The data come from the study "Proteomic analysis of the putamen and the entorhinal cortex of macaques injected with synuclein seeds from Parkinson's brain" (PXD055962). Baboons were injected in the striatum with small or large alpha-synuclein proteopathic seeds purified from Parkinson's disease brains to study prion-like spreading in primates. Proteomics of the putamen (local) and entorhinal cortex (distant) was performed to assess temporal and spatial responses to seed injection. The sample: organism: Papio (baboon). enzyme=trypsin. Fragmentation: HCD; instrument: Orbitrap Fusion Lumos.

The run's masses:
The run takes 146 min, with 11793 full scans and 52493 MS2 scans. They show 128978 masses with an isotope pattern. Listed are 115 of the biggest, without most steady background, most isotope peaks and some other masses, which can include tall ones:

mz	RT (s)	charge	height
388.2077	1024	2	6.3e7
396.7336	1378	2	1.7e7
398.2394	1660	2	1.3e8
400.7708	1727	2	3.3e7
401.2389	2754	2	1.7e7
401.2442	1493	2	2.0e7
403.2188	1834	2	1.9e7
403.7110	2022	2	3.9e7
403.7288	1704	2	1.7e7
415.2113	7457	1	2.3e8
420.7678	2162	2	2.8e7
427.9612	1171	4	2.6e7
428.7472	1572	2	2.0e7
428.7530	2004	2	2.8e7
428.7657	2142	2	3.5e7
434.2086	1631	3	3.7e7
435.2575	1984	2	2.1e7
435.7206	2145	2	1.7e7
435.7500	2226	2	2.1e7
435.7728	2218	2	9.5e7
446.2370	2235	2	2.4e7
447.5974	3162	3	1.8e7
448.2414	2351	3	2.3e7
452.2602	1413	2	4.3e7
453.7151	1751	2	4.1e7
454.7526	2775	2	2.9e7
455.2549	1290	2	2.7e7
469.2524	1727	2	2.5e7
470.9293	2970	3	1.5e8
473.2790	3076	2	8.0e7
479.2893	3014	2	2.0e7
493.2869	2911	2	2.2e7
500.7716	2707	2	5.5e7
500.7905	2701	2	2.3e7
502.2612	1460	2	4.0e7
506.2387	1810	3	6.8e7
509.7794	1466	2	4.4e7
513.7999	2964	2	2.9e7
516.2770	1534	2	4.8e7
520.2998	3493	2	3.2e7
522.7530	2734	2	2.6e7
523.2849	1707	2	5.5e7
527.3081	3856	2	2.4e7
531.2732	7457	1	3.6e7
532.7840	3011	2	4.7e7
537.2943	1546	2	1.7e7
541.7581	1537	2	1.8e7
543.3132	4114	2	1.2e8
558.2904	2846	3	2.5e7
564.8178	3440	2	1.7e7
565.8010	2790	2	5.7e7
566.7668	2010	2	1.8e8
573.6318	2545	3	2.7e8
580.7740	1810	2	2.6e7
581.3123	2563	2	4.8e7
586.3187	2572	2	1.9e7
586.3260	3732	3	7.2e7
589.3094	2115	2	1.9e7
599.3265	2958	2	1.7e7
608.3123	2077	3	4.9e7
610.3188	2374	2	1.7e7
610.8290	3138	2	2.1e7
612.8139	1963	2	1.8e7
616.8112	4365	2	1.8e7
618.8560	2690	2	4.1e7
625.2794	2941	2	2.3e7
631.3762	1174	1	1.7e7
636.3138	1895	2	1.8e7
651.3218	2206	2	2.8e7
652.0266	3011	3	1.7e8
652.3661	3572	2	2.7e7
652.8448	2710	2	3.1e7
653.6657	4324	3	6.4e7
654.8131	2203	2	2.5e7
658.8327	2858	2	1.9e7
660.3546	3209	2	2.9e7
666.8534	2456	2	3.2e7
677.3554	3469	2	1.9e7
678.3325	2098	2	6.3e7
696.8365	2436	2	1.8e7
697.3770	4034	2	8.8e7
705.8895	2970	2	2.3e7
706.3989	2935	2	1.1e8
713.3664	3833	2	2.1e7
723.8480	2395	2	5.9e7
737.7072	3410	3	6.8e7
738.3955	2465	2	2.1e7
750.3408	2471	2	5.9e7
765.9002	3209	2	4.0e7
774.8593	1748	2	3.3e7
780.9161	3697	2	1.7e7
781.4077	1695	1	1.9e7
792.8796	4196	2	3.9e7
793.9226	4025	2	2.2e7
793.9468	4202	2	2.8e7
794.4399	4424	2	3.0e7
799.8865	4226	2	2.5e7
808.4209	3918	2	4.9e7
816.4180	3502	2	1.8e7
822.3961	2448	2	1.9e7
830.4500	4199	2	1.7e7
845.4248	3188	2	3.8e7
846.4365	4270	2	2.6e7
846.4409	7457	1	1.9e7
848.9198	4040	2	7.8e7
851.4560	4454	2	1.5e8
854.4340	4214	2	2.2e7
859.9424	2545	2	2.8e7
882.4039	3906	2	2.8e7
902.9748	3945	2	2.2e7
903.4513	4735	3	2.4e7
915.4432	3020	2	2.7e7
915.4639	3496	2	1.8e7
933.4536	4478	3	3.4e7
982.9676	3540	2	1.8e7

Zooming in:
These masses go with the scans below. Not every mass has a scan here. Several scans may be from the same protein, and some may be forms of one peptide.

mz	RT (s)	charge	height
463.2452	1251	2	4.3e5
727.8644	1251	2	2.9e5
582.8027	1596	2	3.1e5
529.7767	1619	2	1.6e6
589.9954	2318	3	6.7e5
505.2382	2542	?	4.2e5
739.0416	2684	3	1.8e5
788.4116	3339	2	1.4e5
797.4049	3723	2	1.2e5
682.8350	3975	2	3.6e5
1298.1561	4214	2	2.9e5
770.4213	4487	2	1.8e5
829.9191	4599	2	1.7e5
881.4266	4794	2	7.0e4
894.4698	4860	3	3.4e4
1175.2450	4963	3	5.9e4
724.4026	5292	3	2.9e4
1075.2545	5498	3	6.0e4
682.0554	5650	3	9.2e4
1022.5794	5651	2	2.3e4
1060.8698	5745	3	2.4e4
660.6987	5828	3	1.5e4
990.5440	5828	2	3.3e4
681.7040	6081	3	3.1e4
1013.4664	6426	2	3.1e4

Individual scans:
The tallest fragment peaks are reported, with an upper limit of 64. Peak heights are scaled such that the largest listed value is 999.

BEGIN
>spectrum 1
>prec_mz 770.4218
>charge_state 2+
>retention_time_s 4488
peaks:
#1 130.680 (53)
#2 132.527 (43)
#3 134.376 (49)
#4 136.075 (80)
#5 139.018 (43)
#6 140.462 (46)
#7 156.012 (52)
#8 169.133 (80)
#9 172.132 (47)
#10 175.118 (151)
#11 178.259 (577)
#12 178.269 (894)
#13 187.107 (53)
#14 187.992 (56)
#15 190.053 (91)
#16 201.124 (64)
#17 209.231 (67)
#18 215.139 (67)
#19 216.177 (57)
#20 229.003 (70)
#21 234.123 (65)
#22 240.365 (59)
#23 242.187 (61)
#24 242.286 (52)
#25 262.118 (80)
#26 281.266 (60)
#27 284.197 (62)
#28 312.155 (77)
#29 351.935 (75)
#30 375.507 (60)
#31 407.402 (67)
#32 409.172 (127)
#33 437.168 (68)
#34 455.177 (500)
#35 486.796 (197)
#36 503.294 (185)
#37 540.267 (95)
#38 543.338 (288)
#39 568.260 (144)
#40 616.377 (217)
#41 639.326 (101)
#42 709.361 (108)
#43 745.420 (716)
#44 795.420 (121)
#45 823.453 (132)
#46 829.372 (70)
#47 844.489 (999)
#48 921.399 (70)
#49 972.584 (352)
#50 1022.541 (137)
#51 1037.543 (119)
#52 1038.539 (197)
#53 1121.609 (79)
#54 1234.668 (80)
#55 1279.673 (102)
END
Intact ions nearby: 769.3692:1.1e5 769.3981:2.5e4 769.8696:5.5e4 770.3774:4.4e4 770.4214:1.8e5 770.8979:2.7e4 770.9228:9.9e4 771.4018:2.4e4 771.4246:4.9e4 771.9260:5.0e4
Annotation: y1 +R at 175.118, y4 +SQL at 503.294, y5 +L at 616.377, y6 +E at 745.420, y7 +V at 844.489, y8 +K at 972.584, y8++ at 486.796, y9++ +L at 543.338, b4 at 455.177, b5 +L at 568.260, b7 +KV at 795.420, b9 +EL at 1037.543, b4-H2O at 437.168, a3 at 312.155, a5 at 540.267, int(LS) at 201.124, int(LK) at 242.187
Candidate sequences:
1) (pyro)-QLDDLKVELSQLR, probability 99%
Source protein: Large ribosomal subunit protein uL29 (A0A8I5R212, Papio anubis)

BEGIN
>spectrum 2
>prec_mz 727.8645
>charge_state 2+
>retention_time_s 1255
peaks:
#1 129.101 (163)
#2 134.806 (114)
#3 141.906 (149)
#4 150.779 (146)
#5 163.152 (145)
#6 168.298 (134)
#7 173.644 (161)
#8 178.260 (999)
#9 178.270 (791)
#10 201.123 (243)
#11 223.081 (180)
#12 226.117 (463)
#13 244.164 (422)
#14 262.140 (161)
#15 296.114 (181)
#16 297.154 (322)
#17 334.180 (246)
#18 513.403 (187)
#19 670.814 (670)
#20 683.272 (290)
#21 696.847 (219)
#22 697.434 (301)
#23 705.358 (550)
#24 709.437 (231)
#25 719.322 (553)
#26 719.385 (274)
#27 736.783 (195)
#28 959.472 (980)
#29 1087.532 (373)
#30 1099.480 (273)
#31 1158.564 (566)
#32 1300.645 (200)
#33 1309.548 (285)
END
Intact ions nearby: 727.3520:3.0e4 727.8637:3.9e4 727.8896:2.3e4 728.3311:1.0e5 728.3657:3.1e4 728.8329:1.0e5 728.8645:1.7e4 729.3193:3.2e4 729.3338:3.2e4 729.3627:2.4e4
Annotation: y2 +PK at 244.164, y10 at 959.472, y11 +Q at 1087.532, y12 +A at 1158.564, y14 +AA at 1300.645, b3 +GPA at 226.117, b4 +A at 297.154, y1-H2O at 129.101
Candidate sequences:
1) GPAAAQGSATAQAEPK, probability 90%
Source protein: Ubiquilin 2 (UBQLN2, A0A096N9W1, Papio anubis)

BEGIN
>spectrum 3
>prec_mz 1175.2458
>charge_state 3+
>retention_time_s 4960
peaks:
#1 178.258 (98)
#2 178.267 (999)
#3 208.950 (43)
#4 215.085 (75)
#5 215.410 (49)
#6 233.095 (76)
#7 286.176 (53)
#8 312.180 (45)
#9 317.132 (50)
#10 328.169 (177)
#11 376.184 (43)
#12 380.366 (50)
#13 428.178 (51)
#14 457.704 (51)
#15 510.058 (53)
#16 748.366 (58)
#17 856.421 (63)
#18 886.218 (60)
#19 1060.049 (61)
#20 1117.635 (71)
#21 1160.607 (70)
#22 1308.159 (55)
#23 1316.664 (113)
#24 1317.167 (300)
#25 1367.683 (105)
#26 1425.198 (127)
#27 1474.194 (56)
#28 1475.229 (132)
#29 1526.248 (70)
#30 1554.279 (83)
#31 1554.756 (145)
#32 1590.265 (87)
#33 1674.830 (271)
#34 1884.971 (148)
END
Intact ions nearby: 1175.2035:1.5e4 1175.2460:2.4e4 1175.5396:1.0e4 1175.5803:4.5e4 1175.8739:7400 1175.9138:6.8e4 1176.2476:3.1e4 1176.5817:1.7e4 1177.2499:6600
Annotation: y9 at 1117.635, y14 at 1674.830, y16 +PI at 1884.971, y18++ +PH at 1060.049, y23++ at 1316.664, y26++ +TDT at 1475.229, b2 +MT at 233.095, y23-NH3++ at 1308.159, b2-H2O at 215.085, b3-H2O at 328.169, int(TIA) at 286.176, y23++ iso1 at 1317.167
Candidate sequences:
1) MTIAGTTDTPTDVTPHPIPSEEDINFILNEVR, probability 90%
Source protein: Glycerol-3-phosphate dehydrogenase (GPD2, A0A8I5NQ91, Papio anubis)

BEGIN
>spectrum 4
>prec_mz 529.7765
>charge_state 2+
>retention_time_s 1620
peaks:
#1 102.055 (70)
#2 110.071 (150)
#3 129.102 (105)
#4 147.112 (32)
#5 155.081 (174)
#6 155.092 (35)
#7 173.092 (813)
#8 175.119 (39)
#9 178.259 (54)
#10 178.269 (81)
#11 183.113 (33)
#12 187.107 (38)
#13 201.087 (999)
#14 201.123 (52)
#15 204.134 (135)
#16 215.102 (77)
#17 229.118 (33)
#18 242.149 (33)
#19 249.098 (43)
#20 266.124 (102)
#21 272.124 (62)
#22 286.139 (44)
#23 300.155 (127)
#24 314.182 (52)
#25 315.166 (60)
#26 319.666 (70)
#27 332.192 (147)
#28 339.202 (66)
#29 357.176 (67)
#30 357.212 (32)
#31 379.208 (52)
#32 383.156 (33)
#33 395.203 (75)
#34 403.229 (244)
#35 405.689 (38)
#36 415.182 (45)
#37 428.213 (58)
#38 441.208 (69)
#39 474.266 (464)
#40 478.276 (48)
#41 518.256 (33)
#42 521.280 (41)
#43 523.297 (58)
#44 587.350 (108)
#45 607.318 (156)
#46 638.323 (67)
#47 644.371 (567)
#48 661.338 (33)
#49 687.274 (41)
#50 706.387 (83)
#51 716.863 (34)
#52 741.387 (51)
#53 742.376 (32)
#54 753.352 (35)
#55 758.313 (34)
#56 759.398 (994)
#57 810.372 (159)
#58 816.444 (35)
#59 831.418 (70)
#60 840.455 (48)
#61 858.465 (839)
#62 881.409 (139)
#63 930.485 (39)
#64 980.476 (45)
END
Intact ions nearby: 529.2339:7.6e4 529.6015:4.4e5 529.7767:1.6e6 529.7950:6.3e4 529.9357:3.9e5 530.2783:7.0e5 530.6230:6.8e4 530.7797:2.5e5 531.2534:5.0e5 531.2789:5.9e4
Annotation: y1 +R at 175.119, y5 at 587.350, y7 +DE at 831.418, y8 +V at 930.485, b7-NH3 at 810.372, a3 at 315.166, Imm-E at 102.055
Candidate sequences:
1) QVDEELLGR, probability 70%
Source protein: PAT1 homolog 2 (PATL2, A0A096NLY6, Papio anubis), if the peptide is right

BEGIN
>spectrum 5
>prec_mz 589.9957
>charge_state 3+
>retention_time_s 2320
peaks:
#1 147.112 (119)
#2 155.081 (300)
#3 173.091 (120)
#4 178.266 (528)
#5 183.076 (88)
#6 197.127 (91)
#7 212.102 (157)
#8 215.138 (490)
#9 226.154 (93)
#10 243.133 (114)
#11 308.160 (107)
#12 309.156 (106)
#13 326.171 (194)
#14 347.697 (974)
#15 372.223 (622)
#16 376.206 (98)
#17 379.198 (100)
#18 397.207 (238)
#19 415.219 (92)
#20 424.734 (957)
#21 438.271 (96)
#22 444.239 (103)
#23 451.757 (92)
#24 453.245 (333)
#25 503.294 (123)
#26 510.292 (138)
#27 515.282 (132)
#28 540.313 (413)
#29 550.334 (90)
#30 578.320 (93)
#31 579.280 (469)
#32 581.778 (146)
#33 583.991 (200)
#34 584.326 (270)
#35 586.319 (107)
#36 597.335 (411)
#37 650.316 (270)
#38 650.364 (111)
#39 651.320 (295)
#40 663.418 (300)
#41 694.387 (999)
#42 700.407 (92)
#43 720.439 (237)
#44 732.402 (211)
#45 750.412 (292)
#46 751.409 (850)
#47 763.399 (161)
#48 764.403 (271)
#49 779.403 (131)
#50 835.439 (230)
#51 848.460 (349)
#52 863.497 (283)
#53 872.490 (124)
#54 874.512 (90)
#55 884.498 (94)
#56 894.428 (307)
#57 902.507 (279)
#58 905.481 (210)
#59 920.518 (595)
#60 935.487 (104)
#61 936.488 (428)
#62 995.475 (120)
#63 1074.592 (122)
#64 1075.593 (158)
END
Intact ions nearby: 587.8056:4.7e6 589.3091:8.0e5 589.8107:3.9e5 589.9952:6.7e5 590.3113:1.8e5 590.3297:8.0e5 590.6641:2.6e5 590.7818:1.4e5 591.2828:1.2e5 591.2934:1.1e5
Annotation: y1 +K at 147.112, y4 +PGA at 372.223, y6 +PA at 540.313, y7 +G at 597.335, y8 +P at 694.387, y8++ at 347.697, y9 +G at 751.409, y9++ at 376.206, y10 +P at 848.460, y10++ at 424.734, y11 +G at 905.481, y11++ at 453.245, y13 +GL at 1075.593, b8 at 750.412, b9 +L at 863.497, b10 +G at 920.518, b12 +PG at 1074.592, b2-H2O at 183.076, b8-H2O at 732.402, b10-H2O at 902.507, b10-H2O++ at 451.757, a2 at 173.091, prec-H2O+++ at 583.991, prec-NH3+++ at 584.326, int(GP) at 155.081, int(GPG) at 212.102, int(PK) at 226.154, int(GPGP) at 309.156, int(PLGLG) at 438.271
Candidate sequences:
1) EAGPKPLGLGPGPGPAPGAK, probability 99%
Source protein: Zinc finger piccolo-type domain-containing protein (A0A8I5N092, Papio anubis)
Probable co-eluting peptide: EITALAPSTM(ox)K/2 at m/z 589.31, with b2 at 243.133, b4 at 415.219, y5 at 579.280, y6 at 650.316, y7 at 763.399, y9 at 935.487

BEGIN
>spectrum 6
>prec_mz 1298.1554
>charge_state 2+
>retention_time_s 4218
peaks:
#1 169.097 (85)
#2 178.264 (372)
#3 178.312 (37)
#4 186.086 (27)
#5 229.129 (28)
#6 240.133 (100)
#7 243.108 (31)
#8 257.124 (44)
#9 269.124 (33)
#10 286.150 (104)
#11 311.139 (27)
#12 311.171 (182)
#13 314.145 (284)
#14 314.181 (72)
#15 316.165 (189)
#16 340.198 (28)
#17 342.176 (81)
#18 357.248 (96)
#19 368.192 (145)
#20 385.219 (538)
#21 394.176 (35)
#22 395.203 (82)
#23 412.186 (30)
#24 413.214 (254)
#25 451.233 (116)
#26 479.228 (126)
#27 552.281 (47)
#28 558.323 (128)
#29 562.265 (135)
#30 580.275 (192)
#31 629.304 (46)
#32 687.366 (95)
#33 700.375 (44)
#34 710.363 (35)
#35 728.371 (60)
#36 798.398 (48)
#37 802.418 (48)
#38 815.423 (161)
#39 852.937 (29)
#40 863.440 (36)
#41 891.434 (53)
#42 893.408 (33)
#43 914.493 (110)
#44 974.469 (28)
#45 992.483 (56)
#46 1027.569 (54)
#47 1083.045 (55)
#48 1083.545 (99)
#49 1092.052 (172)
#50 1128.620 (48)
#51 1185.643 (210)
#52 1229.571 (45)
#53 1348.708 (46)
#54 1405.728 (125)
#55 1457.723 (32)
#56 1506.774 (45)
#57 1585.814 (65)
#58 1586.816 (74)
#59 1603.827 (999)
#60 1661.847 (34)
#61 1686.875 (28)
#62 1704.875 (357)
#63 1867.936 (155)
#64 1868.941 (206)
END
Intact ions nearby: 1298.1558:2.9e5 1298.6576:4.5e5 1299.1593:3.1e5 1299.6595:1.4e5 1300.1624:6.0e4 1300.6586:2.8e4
Annotation: y3 +PIK at 357.248, y6 +GGS at 558.323, y7 +E at 687.366, y8 +Q at 815.423, y9 +V at 914.493, y10 +L at 1027.569, y11 +T at 1128.620, y12 +G at 1185.643, y13 +Y at 1348.708, y14 +G at 1405.728, y15 +T at 1506.774, y16 +P at 1603.827, y16++ at 802.418, y17 +T at 1704.875, y17++ at 852.937, y18 +Y at 1867.936, y21++ +PAF at 1092.052, b3 +AGG at 186.086, b4 +A at 257.124, b5 +G at 314.145, b6 +V at 413.214, b9 +PAF at 728.371, b10 +Y at 891.434, b11 +T at 992.483, y8-NH3 at 798.398, y16-H2O at 1585.814, y17-H2O at 1686.875, y21-H2O++ at 1083.045, y21-NH3++ at 1083.545, b6-H2O at 395.203, b9-H2O at 710.363, b11-H2O at 974.469, a4 at 229.129, a5 at 286.150, a6 at 385.219, a9 at 700.375, a10 at 863.440, int(PA) at 169.097, int(GGAG) at 243.108, int(FY) at 311.139, int(PAF) at 316.165, int(FYT-H2O) at 394.176, int(FYT) at 412.186, int(PAFY) at 479.228, int(PAFYT) at 580.275, y16-H2O iso1 at 1586.816, y18 iso1 at 1868.941
Candidate sequences:
1) AGGAGVPAFYTPTGYGTLVQEGGSPIK, probability 99%
Source protein: Succinyl-CoA:3-ketoacid-coenzyme A transferase (A0A096MW68, Papio anubis)

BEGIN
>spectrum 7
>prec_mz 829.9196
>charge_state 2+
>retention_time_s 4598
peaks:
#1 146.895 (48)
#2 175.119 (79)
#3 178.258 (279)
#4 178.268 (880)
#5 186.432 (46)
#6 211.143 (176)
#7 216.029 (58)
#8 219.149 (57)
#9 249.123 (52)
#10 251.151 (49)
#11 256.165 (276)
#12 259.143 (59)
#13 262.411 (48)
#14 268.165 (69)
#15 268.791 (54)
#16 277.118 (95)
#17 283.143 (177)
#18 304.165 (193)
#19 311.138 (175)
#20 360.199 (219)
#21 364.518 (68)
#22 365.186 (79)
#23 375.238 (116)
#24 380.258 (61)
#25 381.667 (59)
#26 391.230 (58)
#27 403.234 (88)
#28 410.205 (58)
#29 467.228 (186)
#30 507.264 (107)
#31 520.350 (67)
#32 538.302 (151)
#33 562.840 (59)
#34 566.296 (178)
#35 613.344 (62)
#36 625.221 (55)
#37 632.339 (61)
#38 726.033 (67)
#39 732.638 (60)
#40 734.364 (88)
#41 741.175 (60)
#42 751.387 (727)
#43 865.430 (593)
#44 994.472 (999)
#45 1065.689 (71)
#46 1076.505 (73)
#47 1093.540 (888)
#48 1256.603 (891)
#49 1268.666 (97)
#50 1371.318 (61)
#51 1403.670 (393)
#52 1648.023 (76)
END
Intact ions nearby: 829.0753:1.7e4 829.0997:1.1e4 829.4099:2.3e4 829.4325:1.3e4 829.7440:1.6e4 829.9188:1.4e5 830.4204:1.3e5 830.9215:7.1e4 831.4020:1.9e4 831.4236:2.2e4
Annotation: y1 +R at 175.119, y3 +GQ at 360.199, y4 +F at 507.264, y6 +PF at 751.387, y7 +N at 865.430, y8 +E at 994.472, y9 +V at 1093.540, y10 +Y at 1256.603, y11 +F at 1403.670, b3 +VGV at 256.165, b4 +F at 403.234, b5 +Y at 566.296, y6-NH3 at 734.364, y9-NH3 at 1076.505, a4 at 375.238, a5 at 538.302, int(FY-CO) at 283.143, int(GVF) at 304.165, int(FY) at 311.138, int(VFY) at 410.205, int(GVFY) at 467.228
Candidate sequences:
1) VGVFYVENPFFGQR, probability 99%
Source protein: Protein-arginine deiminase (PADI2, A0A096MV57, Papio anubis)

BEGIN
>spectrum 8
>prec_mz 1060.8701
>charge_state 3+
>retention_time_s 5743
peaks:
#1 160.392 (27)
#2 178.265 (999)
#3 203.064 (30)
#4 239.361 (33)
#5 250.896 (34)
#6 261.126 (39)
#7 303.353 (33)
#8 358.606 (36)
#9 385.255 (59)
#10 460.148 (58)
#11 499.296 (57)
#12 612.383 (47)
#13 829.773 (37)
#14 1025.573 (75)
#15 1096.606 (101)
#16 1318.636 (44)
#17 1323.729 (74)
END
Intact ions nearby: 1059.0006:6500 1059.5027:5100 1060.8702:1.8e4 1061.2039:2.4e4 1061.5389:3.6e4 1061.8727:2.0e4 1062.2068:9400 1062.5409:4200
Annotation: y3 +PLR at 385.255, y4 +N at 499.296, y5 +L at 612.383, y9 at 1025.573, y10 +A at 1096.606, y12 +NL at 1323.729, int(PSC(cam)D) at 460.148
Candidate sequences:
1) ITWDELAASGLPSC(cam)DAAVNLAGENILNPLR, probability 60%
Source protein: Short chain dehydrogenase/reductase family 39U member 1 (SDR39U1, A0A8I5NEQ2, Papio anubis), if the peptide is right

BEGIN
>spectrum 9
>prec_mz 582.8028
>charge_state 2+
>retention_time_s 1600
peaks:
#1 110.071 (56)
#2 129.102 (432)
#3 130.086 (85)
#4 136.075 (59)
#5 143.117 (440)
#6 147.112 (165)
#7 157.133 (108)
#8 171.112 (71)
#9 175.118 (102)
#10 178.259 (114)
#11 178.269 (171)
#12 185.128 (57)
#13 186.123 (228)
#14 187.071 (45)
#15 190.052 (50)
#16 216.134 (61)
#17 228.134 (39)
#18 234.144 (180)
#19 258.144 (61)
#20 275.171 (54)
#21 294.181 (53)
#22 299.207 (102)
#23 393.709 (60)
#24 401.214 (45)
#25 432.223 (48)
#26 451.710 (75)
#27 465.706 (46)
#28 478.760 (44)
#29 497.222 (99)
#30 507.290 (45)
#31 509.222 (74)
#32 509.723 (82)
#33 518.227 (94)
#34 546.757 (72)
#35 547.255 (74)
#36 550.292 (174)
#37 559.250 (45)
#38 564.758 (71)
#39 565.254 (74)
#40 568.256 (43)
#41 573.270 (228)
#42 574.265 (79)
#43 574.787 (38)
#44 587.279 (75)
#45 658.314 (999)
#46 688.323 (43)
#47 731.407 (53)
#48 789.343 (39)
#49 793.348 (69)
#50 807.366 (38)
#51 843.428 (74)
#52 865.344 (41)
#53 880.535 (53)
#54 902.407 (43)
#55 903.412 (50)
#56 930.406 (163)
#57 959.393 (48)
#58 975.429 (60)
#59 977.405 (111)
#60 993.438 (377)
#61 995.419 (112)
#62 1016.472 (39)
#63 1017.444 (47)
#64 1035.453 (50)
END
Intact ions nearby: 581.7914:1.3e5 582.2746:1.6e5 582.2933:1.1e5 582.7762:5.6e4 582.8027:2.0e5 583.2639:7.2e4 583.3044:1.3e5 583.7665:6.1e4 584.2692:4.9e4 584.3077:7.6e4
Annotation: y1 +R at 175.118, y3 +QE at 432.223, y5 +PE at 658.314, y6++ +K at 393.709, y7 +G at 843.428, y8++ +L at 478.760, b5 at 507.290, a3 at 294.181, int(LGK) at 299.207
Candidate sequences:
1) (pyro)-QPLGKPEQER, probability 99%
Source protein: Zinc finger piccolo-type domain-containing protein (A0A8I5N092, Papio anubis)

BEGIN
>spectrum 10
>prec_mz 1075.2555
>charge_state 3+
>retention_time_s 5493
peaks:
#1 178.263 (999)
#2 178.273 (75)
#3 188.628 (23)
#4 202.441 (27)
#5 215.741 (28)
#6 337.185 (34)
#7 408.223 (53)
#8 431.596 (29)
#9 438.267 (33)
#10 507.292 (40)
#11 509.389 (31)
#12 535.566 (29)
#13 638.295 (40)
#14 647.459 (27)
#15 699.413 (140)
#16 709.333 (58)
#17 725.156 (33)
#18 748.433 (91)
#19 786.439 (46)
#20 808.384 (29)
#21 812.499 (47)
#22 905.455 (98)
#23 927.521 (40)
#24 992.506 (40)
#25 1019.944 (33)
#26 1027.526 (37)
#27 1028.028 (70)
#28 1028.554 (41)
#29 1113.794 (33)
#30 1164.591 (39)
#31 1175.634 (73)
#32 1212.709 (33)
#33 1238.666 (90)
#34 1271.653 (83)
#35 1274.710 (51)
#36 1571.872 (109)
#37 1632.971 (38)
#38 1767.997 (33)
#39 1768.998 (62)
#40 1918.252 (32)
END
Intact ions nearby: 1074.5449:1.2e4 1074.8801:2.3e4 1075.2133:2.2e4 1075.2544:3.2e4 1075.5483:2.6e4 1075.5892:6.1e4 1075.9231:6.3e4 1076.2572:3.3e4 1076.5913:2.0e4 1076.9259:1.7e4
Annotation: none made
Candidate sequences: no confident match

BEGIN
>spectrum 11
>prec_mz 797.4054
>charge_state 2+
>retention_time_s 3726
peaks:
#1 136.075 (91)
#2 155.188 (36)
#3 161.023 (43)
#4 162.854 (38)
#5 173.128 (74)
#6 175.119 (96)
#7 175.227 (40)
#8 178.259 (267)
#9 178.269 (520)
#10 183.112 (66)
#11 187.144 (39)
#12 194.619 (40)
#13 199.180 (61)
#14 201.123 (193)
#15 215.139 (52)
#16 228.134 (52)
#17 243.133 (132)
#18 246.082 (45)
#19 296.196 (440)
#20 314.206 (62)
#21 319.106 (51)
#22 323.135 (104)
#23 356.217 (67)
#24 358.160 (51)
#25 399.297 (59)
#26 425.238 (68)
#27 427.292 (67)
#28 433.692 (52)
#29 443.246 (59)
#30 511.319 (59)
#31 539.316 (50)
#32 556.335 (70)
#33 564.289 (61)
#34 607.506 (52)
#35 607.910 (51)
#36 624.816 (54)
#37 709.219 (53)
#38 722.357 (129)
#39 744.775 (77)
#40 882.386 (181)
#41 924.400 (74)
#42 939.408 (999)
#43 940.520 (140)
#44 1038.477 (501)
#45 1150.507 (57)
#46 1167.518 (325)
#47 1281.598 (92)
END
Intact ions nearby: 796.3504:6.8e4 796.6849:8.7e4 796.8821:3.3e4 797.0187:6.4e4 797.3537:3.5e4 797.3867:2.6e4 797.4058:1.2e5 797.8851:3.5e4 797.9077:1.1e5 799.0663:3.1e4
Annotation: y1 +R at 175.119, y5 at 564.289, y7 +GT at 722.357, y8 +C(cam) at 882.386, y9 +G at 939.408, y10 +V at 1038.477, y11 +E at 1167.518, b2 +LS at 201.123, b3 +L at 314.206, b4 +L at 427.292, b5 +E at 556.335, b2-H2O at 183.112, b3-H2O at 296.196, a2 at 173.128, a4 at 399.297, int(LE-CO) at 215.139, int(LE) at 243.133, int(C(cam)GT) at 319.106, int(LLE) at 356.217, int(SLLE) at 443.246
Candidate sequences:
1) LSLLEVGC(cam)GTGANFR, probability 99%
Source protein: Thiol methyltransferase 1A (TMT1A, A0A096MQ06, Papio anubis)

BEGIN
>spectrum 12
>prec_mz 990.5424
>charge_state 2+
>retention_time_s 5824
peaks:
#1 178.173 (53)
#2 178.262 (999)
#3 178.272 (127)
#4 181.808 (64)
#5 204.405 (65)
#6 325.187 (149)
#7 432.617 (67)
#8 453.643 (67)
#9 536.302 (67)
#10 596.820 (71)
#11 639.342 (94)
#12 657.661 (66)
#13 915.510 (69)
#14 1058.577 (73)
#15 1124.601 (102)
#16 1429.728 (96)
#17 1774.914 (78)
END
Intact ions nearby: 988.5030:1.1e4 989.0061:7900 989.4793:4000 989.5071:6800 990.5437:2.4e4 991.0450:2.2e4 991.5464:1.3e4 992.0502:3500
Annotation: y5 at 639.342, y9 at 1124.601, y12 +SAF at 1429.728, b3 +IPN at 325.187
Candidate sequences:
1) IPNILSAFPFLQEYTVK, probability 90%
Source protein: glutathione transferase (GSTA4, A0A8I5NW93, Papio anubis)

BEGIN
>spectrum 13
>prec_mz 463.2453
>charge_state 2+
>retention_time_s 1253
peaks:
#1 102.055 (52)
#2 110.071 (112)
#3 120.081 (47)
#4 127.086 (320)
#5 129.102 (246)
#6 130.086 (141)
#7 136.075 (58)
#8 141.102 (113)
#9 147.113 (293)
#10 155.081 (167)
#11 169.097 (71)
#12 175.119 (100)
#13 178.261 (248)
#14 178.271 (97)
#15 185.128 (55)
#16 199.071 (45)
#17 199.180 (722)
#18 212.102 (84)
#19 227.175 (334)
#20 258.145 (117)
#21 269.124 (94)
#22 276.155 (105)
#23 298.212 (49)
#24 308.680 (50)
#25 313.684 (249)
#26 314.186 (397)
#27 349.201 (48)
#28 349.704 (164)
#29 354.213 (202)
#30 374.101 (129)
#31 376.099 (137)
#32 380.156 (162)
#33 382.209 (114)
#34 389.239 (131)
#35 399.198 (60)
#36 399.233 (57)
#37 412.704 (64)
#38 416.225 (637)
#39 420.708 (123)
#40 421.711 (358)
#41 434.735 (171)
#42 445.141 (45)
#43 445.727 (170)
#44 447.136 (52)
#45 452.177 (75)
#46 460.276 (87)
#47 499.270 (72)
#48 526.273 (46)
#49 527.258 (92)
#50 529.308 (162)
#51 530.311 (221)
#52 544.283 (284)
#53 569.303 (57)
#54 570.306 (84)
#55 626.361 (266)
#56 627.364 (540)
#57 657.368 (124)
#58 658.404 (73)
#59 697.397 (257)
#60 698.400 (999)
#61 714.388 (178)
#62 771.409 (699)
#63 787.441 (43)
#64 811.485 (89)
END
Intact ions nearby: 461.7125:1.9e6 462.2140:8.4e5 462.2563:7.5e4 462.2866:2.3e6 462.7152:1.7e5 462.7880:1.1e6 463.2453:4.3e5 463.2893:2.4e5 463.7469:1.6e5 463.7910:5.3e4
Annotation: y1 +R at 175.119, y4 +PGS at 416.225, y5 +Q at 544.283, y6 +L at 657.368, y7 +G at 714.388, y8 +G at 771.409, y9++ +P at 434.735, b2 +GP at 155.081, b3 +G at 212.102, b4 +G at 269.124, b5 +L at 382.209, y4-NH3 at 399.198, y5-H2O at 526.273, y5-NH3 at 527.258, a2 at 127.086, a5 at 354.213
Candidate sequences:
1) GPGGLQPGSR, probability 99%
Source protein: Zinc finger piccolo-type domain-containing protein (A0A8I5N092, Papio anubis)

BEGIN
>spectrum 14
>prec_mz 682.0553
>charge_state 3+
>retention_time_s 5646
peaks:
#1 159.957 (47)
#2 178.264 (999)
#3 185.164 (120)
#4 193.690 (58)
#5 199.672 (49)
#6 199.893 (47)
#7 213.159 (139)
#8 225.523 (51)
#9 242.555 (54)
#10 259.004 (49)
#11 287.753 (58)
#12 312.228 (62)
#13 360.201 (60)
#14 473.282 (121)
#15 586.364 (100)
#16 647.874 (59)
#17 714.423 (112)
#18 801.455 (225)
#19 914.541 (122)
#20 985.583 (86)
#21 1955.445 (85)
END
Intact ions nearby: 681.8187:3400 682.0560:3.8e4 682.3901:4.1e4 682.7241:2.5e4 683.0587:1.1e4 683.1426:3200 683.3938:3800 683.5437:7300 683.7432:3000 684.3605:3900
Annotation: y3 +NAR at 360.201, y4 +L at 473.282, y5 +L at 586.364, y6 +Q at 714.423, y7 +S at 801.455, y8 +L at 914.541, y9 +A at 985.583, b2 +VL at 213.159, b3 +V at 312.228, a2 at 185.164
Candidate sequences:
1) VLVGGGTGFIGTALSQLLNAR, probability 90%
Source protein: Short chain dehydrogenase/reductase family 39U member 1 (SDR39U1, A0A8I5NEQ2, Papio anubis)

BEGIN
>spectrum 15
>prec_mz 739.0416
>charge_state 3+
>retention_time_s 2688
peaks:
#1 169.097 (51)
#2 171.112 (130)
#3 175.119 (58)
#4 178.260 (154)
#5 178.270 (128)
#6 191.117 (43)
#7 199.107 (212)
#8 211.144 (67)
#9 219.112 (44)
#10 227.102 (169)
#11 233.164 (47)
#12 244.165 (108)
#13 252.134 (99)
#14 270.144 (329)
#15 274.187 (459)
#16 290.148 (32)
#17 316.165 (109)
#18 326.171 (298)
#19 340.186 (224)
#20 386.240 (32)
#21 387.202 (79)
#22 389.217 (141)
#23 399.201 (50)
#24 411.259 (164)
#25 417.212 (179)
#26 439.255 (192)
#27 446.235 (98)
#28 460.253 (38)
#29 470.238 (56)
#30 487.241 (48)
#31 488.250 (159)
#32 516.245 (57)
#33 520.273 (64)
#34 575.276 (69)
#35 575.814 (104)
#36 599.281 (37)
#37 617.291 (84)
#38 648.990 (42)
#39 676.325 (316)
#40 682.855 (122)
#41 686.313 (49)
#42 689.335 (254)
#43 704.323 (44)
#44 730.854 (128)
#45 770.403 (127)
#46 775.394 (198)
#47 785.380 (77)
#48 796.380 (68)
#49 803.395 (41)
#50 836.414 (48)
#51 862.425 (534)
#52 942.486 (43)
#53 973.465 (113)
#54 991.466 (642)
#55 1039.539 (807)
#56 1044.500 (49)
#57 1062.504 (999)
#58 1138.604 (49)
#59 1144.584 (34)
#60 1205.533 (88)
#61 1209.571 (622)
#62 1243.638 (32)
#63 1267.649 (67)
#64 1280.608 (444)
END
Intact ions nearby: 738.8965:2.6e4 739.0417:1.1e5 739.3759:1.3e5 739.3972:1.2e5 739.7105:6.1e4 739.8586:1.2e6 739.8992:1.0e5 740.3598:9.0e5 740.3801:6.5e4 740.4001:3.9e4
Annotation: y8 at 836.414, y9 +H at 973.465, y9++ at 487.241, b10 at 1044.500, a3 at 244.165
Candidate sequences:
1) TGISQGHTVYVVHDGFEGLAK, probability 60%
Source protein: ATP-dependent 6-phosphofructokinase (PFKL, A0A096NIG0, Papio anubis), if the peptide is right
Probable co-eluting peptide: TPAFAESVTEGDVR/2 at m/z 739.86, with y1 at 175.119, b2 at 199.107, b3 at 270.144, y2 at 274.187, y3 at 389.217, b4 at 417.212, y4 at 446.235, b5 at 488.250, y5 at 575.276, b6 at 617.291, y6 at 676.325, b7 at 704.323, y7 at 775.394, b8 at 803.395, y8 at 862.425, y9 at 991.466, y10 at 1062.504, b12 at 1205.533, y11 at 1209.571, y12 at 1280.608

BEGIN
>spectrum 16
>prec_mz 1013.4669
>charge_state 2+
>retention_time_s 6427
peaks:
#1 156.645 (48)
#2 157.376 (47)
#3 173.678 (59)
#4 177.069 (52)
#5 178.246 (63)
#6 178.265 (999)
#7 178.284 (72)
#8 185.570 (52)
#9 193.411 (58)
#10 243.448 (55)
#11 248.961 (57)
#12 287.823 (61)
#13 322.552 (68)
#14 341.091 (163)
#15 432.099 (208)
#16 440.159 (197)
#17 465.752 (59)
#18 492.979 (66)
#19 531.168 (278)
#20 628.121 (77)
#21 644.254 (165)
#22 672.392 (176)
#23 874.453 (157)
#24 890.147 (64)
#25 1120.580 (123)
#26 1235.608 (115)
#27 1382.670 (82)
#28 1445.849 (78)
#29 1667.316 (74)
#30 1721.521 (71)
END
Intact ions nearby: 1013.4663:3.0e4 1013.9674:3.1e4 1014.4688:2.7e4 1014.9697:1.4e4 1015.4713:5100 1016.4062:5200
Annotation: y6 at 672.392, y8 +SD at 874.453, y10 +FV at 1120.580, y11 +D at 1235.608, y12 +F at 1382.670, b3 +(pyro)-QC(cam)C(cam) at 432.099, b4 +V at 531.168, b5 +L at 644.254
Candidate sequences:
1) (pyro)-QC(cam)C(cam)VLFDFVSDPLSDLK, probability 90%
Source protein: Serine/threonine-protein phosphatase 2A 56 kDa regulatory subunit (PPP2R5D, A0A2I3NBH7, Papio anubis)

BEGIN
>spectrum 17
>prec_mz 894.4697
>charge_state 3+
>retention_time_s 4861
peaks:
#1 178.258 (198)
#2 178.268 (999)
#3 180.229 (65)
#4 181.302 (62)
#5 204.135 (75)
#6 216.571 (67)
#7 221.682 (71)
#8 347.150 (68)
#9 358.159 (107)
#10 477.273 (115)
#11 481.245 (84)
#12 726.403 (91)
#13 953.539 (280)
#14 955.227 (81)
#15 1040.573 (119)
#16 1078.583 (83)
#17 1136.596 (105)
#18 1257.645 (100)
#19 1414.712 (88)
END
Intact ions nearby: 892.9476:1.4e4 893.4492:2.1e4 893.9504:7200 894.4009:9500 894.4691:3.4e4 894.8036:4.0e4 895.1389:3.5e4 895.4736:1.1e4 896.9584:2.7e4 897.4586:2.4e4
Annotation: y2 +GK at 204.135, y11 at 953.539, y11++ at 477.273, y12 +S at 1040.573, y16 at 1414.712, b3 +LDE at 358.159, b7 at 726.403, b11-H2O at 1136.596
Candidate sequences:
1) LDEILAAAQQTISASESPGPGGLASLGK, probability 60%
Source protein: SH3 and multiple ankyrin repeat domains protein 1 (SHANK1, A0A0A0MTV1, Papio anubis), if the peptide is right

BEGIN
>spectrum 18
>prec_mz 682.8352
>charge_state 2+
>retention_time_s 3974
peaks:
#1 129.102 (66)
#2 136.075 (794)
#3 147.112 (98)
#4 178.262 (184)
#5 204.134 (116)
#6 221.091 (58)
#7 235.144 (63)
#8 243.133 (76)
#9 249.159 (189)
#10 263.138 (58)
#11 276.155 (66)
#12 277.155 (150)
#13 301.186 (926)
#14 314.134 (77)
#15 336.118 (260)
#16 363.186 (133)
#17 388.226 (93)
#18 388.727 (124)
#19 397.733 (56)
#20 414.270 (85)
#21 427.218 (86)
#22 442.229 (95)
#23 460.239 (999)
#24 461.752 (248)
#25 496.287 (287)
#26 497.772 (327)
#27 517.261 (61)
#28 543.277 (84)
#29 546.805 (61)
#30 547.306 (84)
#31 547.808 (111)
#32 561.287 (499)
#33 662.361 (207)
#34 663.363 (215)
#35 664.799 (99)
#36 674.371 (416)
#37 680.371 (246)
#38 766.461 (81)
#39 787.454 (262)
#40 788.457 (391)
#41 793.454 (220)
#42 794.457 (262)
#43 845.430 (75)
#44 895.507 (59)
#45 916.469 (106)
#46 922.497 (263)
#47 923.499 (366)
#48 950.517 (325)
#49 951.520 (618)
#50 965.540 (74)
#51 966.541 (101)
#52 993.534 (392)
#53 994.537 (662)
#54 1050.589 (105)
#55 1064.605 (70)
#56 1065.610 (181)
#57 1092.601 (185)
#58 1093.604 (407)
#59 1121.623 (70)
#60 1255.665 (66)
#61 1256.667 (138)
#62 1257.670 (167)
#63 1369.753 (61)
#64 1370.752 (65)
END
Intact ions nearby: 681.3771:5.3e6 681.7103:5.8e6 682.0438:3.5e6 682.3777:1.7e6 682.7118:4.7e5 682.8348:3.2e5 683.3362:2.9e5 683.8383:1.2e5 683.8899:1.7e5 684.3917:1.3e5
Annotation: y1 +K at 147.112, y2 +G at 204.134, y3 +P at 301.186, y4 +I at 414.270, y7 +NWM at 845.430, y8 +A at 916.469, b2 +YG at 221.091, b3 +D at 336.118, y1-H2O at 129.102, Imm-Y at 136.075
Candidate sequences:
1) YGDLANWMIPGK, probability 99%
Source protein: Succinyl-CoA:3-ketoacid-coenzyme A transferase (A0A096MW68, Papio anubis)
Probable co-eluting peptide: REPLPSLEAVYLITPSEK/3 at m/z 681.38, with y2 at 276.155, y3 at 363.186, y4 at 460.239, b4 at 496.287, y5 at 561.287, y6 at 674.371, b6 at 680.371, y7 at 787.454, b7 at 793.454, b8 at 922.497, y8 at 950.517, b9 at 993.534, b10 at 1092.601, b11 at 1255.665

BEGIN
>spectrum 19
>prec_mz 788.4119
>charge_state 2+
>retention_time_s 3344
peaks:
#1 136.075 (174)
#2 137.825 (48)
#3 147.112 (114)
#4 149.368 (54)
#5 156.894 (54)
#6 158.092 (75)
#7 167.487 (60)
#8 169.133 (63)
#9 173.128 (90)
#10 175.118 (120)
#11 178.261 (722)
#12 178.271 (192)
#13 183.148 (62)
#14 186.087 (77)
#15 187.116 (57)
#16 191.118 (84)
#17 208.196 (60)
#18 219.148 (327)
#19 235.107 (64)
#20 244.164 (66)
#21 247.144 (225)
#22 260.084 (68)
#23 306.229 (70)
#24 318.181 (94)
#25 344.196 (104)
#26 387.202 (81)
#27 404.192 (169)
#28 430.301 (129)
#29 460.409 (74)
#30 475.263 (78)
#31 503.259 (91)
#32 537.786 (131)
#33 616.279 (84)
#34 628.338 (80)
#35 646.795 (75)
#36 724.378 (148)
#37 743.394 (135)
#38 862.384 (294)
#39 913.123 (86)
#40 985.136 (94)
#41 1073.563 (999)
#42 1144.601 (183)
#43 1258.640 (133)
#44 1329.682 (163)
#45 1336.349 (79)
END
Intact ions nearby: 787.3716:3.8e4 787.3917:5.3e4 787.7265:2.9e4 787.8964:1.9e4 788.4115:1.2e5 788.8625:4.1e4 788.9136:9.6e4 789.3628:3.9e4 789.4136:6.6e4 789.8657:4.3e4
Annotation: none made
Candidate sequences: unknown

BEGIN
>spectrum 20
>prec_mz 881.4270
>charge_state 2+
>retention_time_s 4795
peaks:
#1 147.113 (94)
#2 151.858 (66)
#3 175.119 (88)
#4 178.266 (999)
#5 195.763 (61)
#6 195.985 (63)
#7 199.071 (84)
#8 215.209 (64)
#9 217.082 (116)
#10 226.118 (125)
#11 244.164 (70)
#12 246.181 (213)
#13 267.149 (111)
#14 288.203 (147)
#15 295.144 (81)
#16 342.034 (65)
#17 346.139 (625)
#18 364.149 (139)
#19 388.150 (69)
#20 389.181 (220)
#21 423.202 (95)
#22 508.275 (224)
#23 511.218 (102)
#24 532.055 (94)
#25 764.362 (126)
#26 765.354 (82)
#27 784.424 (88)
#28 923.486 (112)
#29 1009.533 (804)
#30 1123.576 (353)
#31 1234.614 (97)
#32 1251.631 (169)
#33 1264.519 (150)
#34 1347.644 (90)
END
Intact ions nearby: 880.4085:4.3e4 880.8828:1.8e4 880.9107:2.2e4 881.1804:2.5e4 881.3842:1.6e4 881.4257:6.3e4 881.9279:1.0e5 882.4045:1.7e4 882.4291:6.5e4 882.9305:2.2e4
Annotation: y1 +K at 147.113, y2 +V at 246.181, y4 +FD at 508.275, y6 +YI at 784.424, y8 +PQ at 1009.533, y9 +N at 1123.576, y10 +Q at 1251.631, b2 +DT at 217.082, b3 +F at 364.149, b4 +F at 511.218, y10-NH3 at 1234.614, b2-H2O at 199.071, b3-H2O at 346.139, int(PQ) at 226.118, int(FF-CO) at 267.149, int(FF) at 295.144, int(PQY) at 389.181, int(FFQ) at 423.202, int(PQYIFD) at 764.362
Candidate sequences:
1) DTFFQNPQYIFDVK, probability 99%
Source protein: Calpain 5 (CAPN5, A0A8I5MXC4, Papio anubis)

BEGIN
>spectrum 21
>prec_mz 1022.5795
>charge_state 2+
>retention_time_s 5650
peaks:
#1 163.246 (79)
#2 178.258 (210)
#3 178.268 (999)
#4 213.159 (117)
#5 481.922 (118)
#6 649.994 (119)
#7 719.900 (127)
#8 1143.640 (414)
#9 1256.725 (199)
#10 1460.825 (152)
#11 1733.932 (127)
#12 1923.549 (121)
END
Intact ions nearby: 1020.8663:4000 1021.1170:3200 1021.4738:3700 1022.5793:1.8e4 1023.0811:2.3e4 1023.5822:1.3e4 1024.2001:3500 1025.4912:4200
Annotation: y11 at 1143.640, y12 +I at 1256.725, y14 +GF at 1460.825, b2 +VL at 213.159
Candidate sequences:
1) VLVGGGTGFIGTALSQLLNAR, probability 60%
Source protein: Short chain dehydrogenase/reductase family 39U member 1 (SDR39U1, A0A8I5NEQ2, Papio anubis), if the peptide is right

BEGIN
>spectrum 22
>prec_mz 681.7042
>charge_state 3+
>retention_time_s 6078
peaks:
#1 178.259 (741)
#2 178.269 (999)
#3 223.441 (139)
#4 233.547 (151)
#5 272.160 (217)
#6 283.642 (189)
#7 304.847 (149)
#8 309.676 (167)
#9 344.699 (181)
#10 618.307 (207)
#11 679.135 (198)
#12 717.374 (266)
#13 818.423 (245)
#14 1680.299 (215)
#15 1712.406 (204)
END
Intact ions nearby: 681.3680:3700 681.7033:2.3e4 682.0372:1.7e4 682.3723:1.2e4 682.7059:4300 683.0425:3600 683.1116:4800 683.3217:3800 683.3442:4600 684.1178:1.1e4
Annotation: y5 at 618.307, y6 +V at 717.374, y7 +T at 818.423, b3 +GLT at 272.160
Candidate sequences:
1) GLTLIELWEGLTVDDIQK, probability 60%
Source protein: Succinyl-CoA:3-ketoacid-coenzyme A transferase (A0A096MW68, Papio anubis), if the peptide is right

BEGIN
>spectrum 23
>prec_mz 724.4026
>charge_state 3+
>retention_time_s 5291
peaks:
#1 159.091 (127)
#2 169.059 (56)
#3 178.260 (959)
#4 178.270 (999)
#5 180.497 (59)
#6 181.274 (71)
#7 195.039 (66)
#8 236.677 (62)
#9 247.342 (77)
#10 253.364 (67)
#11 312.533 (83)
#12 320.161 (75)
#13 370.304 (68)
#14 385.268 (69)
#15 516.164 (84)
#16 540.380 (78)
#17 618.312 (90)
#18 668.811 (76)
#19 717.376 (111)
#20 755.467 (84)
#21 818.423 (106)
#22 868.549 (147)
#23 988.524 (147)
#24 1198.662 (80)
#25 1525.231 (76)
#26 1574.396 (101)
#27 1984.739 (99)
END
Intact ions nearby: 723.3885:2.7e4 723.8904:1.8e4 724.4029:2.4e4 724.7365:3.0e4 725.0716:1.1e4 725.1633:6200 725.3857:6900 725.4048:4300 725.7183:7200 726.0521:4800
Annotation: y5 at 618.312, y6 +V at 717.376, y7 +T at 818.423, y9 +GL at 988.524, b7 at 755.467, b8 +L at 868.549, Imm-W at 159.091
Candidate sequences:
1) KGLTLIELWEGLTVDDIQK, probability 90%
Source protein: Succinyl-CoA:3-ketoacid-coenzyme A transferase (A0A096MW68, Papio anubis)

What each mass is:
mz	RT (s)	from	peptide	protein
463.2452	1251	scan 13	GPGGLQPGSR	Zinc finger piccolo-type domain-containing protein (A0A8I5N092)
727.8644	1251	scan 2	GPAAAQGSATAQAEPK	UBQLN2
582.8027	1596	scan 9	(pyro)-QPLGKPEQER	Zinc finger piccolo-type domain-containing protein (A0A8I5N092)
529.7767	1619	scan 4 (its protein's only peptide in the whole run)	QVDEELLGR (uncertain)	PATL2, if the peptide is right (rests on one peptide)
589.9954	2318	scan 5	EAGPKPLGLGPGPGPAPGAK	Zinc finger piccolo-type domain-containing protein (A0A8I5N092)
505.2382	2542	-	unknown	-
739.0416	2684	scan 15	TGISQGHTVYVVHDGFEGLAK (uncertain)	PFKL, if the peptide is right
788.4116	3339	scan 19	unknown	-
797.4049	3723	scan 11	LSLLEVGC(cam)GTGANFR	TMT1A
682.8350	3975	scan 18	YGDLANWMIPGK	Succinyl-CoA:3-ketoacid-coenzyme A transferase (A0A096MW68)
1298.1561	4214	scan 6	AGGAGVPAFYTPTGYGTLVQEGGSPIK	Succinyl-CoA:3-ketoacid-coenzyme A transferase (A0A096MW68)
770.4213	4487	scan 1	(pyro)-QLDDLKVELSQLR	Large ribosomal subunit protein uL29 (A0A8I5R212)
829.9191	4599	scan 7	VGVFYVENPFFGQR	PADI2
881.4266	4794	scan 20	DTFFQNPQYIFDVK	CAPN5
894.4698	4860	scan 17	LDEILAAAQQTISASESPGPGGLASLGK (uncertain)	SHANK1, if the peptide is right
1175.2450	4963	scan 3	MTIAGTTDTPTDVTPHPIPSEEDINFILNEVR	GPD2
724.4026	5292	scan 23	KGLTLIELWEGLTVDDIQK	Succinyl-CoA:3-ketoacid-coenzyme A transferase (A0A096MW68)
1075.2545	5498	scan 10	unknown	-
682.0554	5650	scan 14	VLVGGGTGFIGTALSQLLNAR	SDR39U1
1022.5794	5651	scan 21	VLVGGGTGFIGTALSQLLNAR (uncertain)	SDR39U1, if the peptide is right
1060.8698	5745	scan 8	ITWDELAASGLPSC(cam)DAAVNLAGENILNPLR (uncertain)	SDR39U1, if the peptide is right
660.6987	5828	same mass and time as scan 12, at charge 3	IPNILSAFPFLQEYTVK	GSTA4
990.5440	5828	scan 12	IPNILSAFPFLQEYTVK	GSTA4
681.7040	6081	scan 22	GLTLIELWEGLTVDDIQK (uncertain)	Succinyl-CoA:3-ketoacid-coenzyme A transferase (A0A096MW68), if the peptide is right
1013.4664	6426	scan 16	(pyro)-QC(cam)C(cam)VLFDFVSDPLSDLK	PPP2R5D

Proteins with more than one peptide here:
- Scans 5, 9 and 13: 3 peptides of Zinc finger piccolo-type domain-containing protein (A0A8I5N092, Papio anubis). These scans cover residues 35-44, 47-56 and 173-192 of its 440 residues.
- Scans 6, 18 and 23: 3 peptides of Succinyl-CoA:3-ketoacid-coenzyme A transferase (A0A096MW68, Papio anubis). These scans cover residues 147-173, 407-418 and 482-500 of its 520 residues. Scan 22 may belong here too.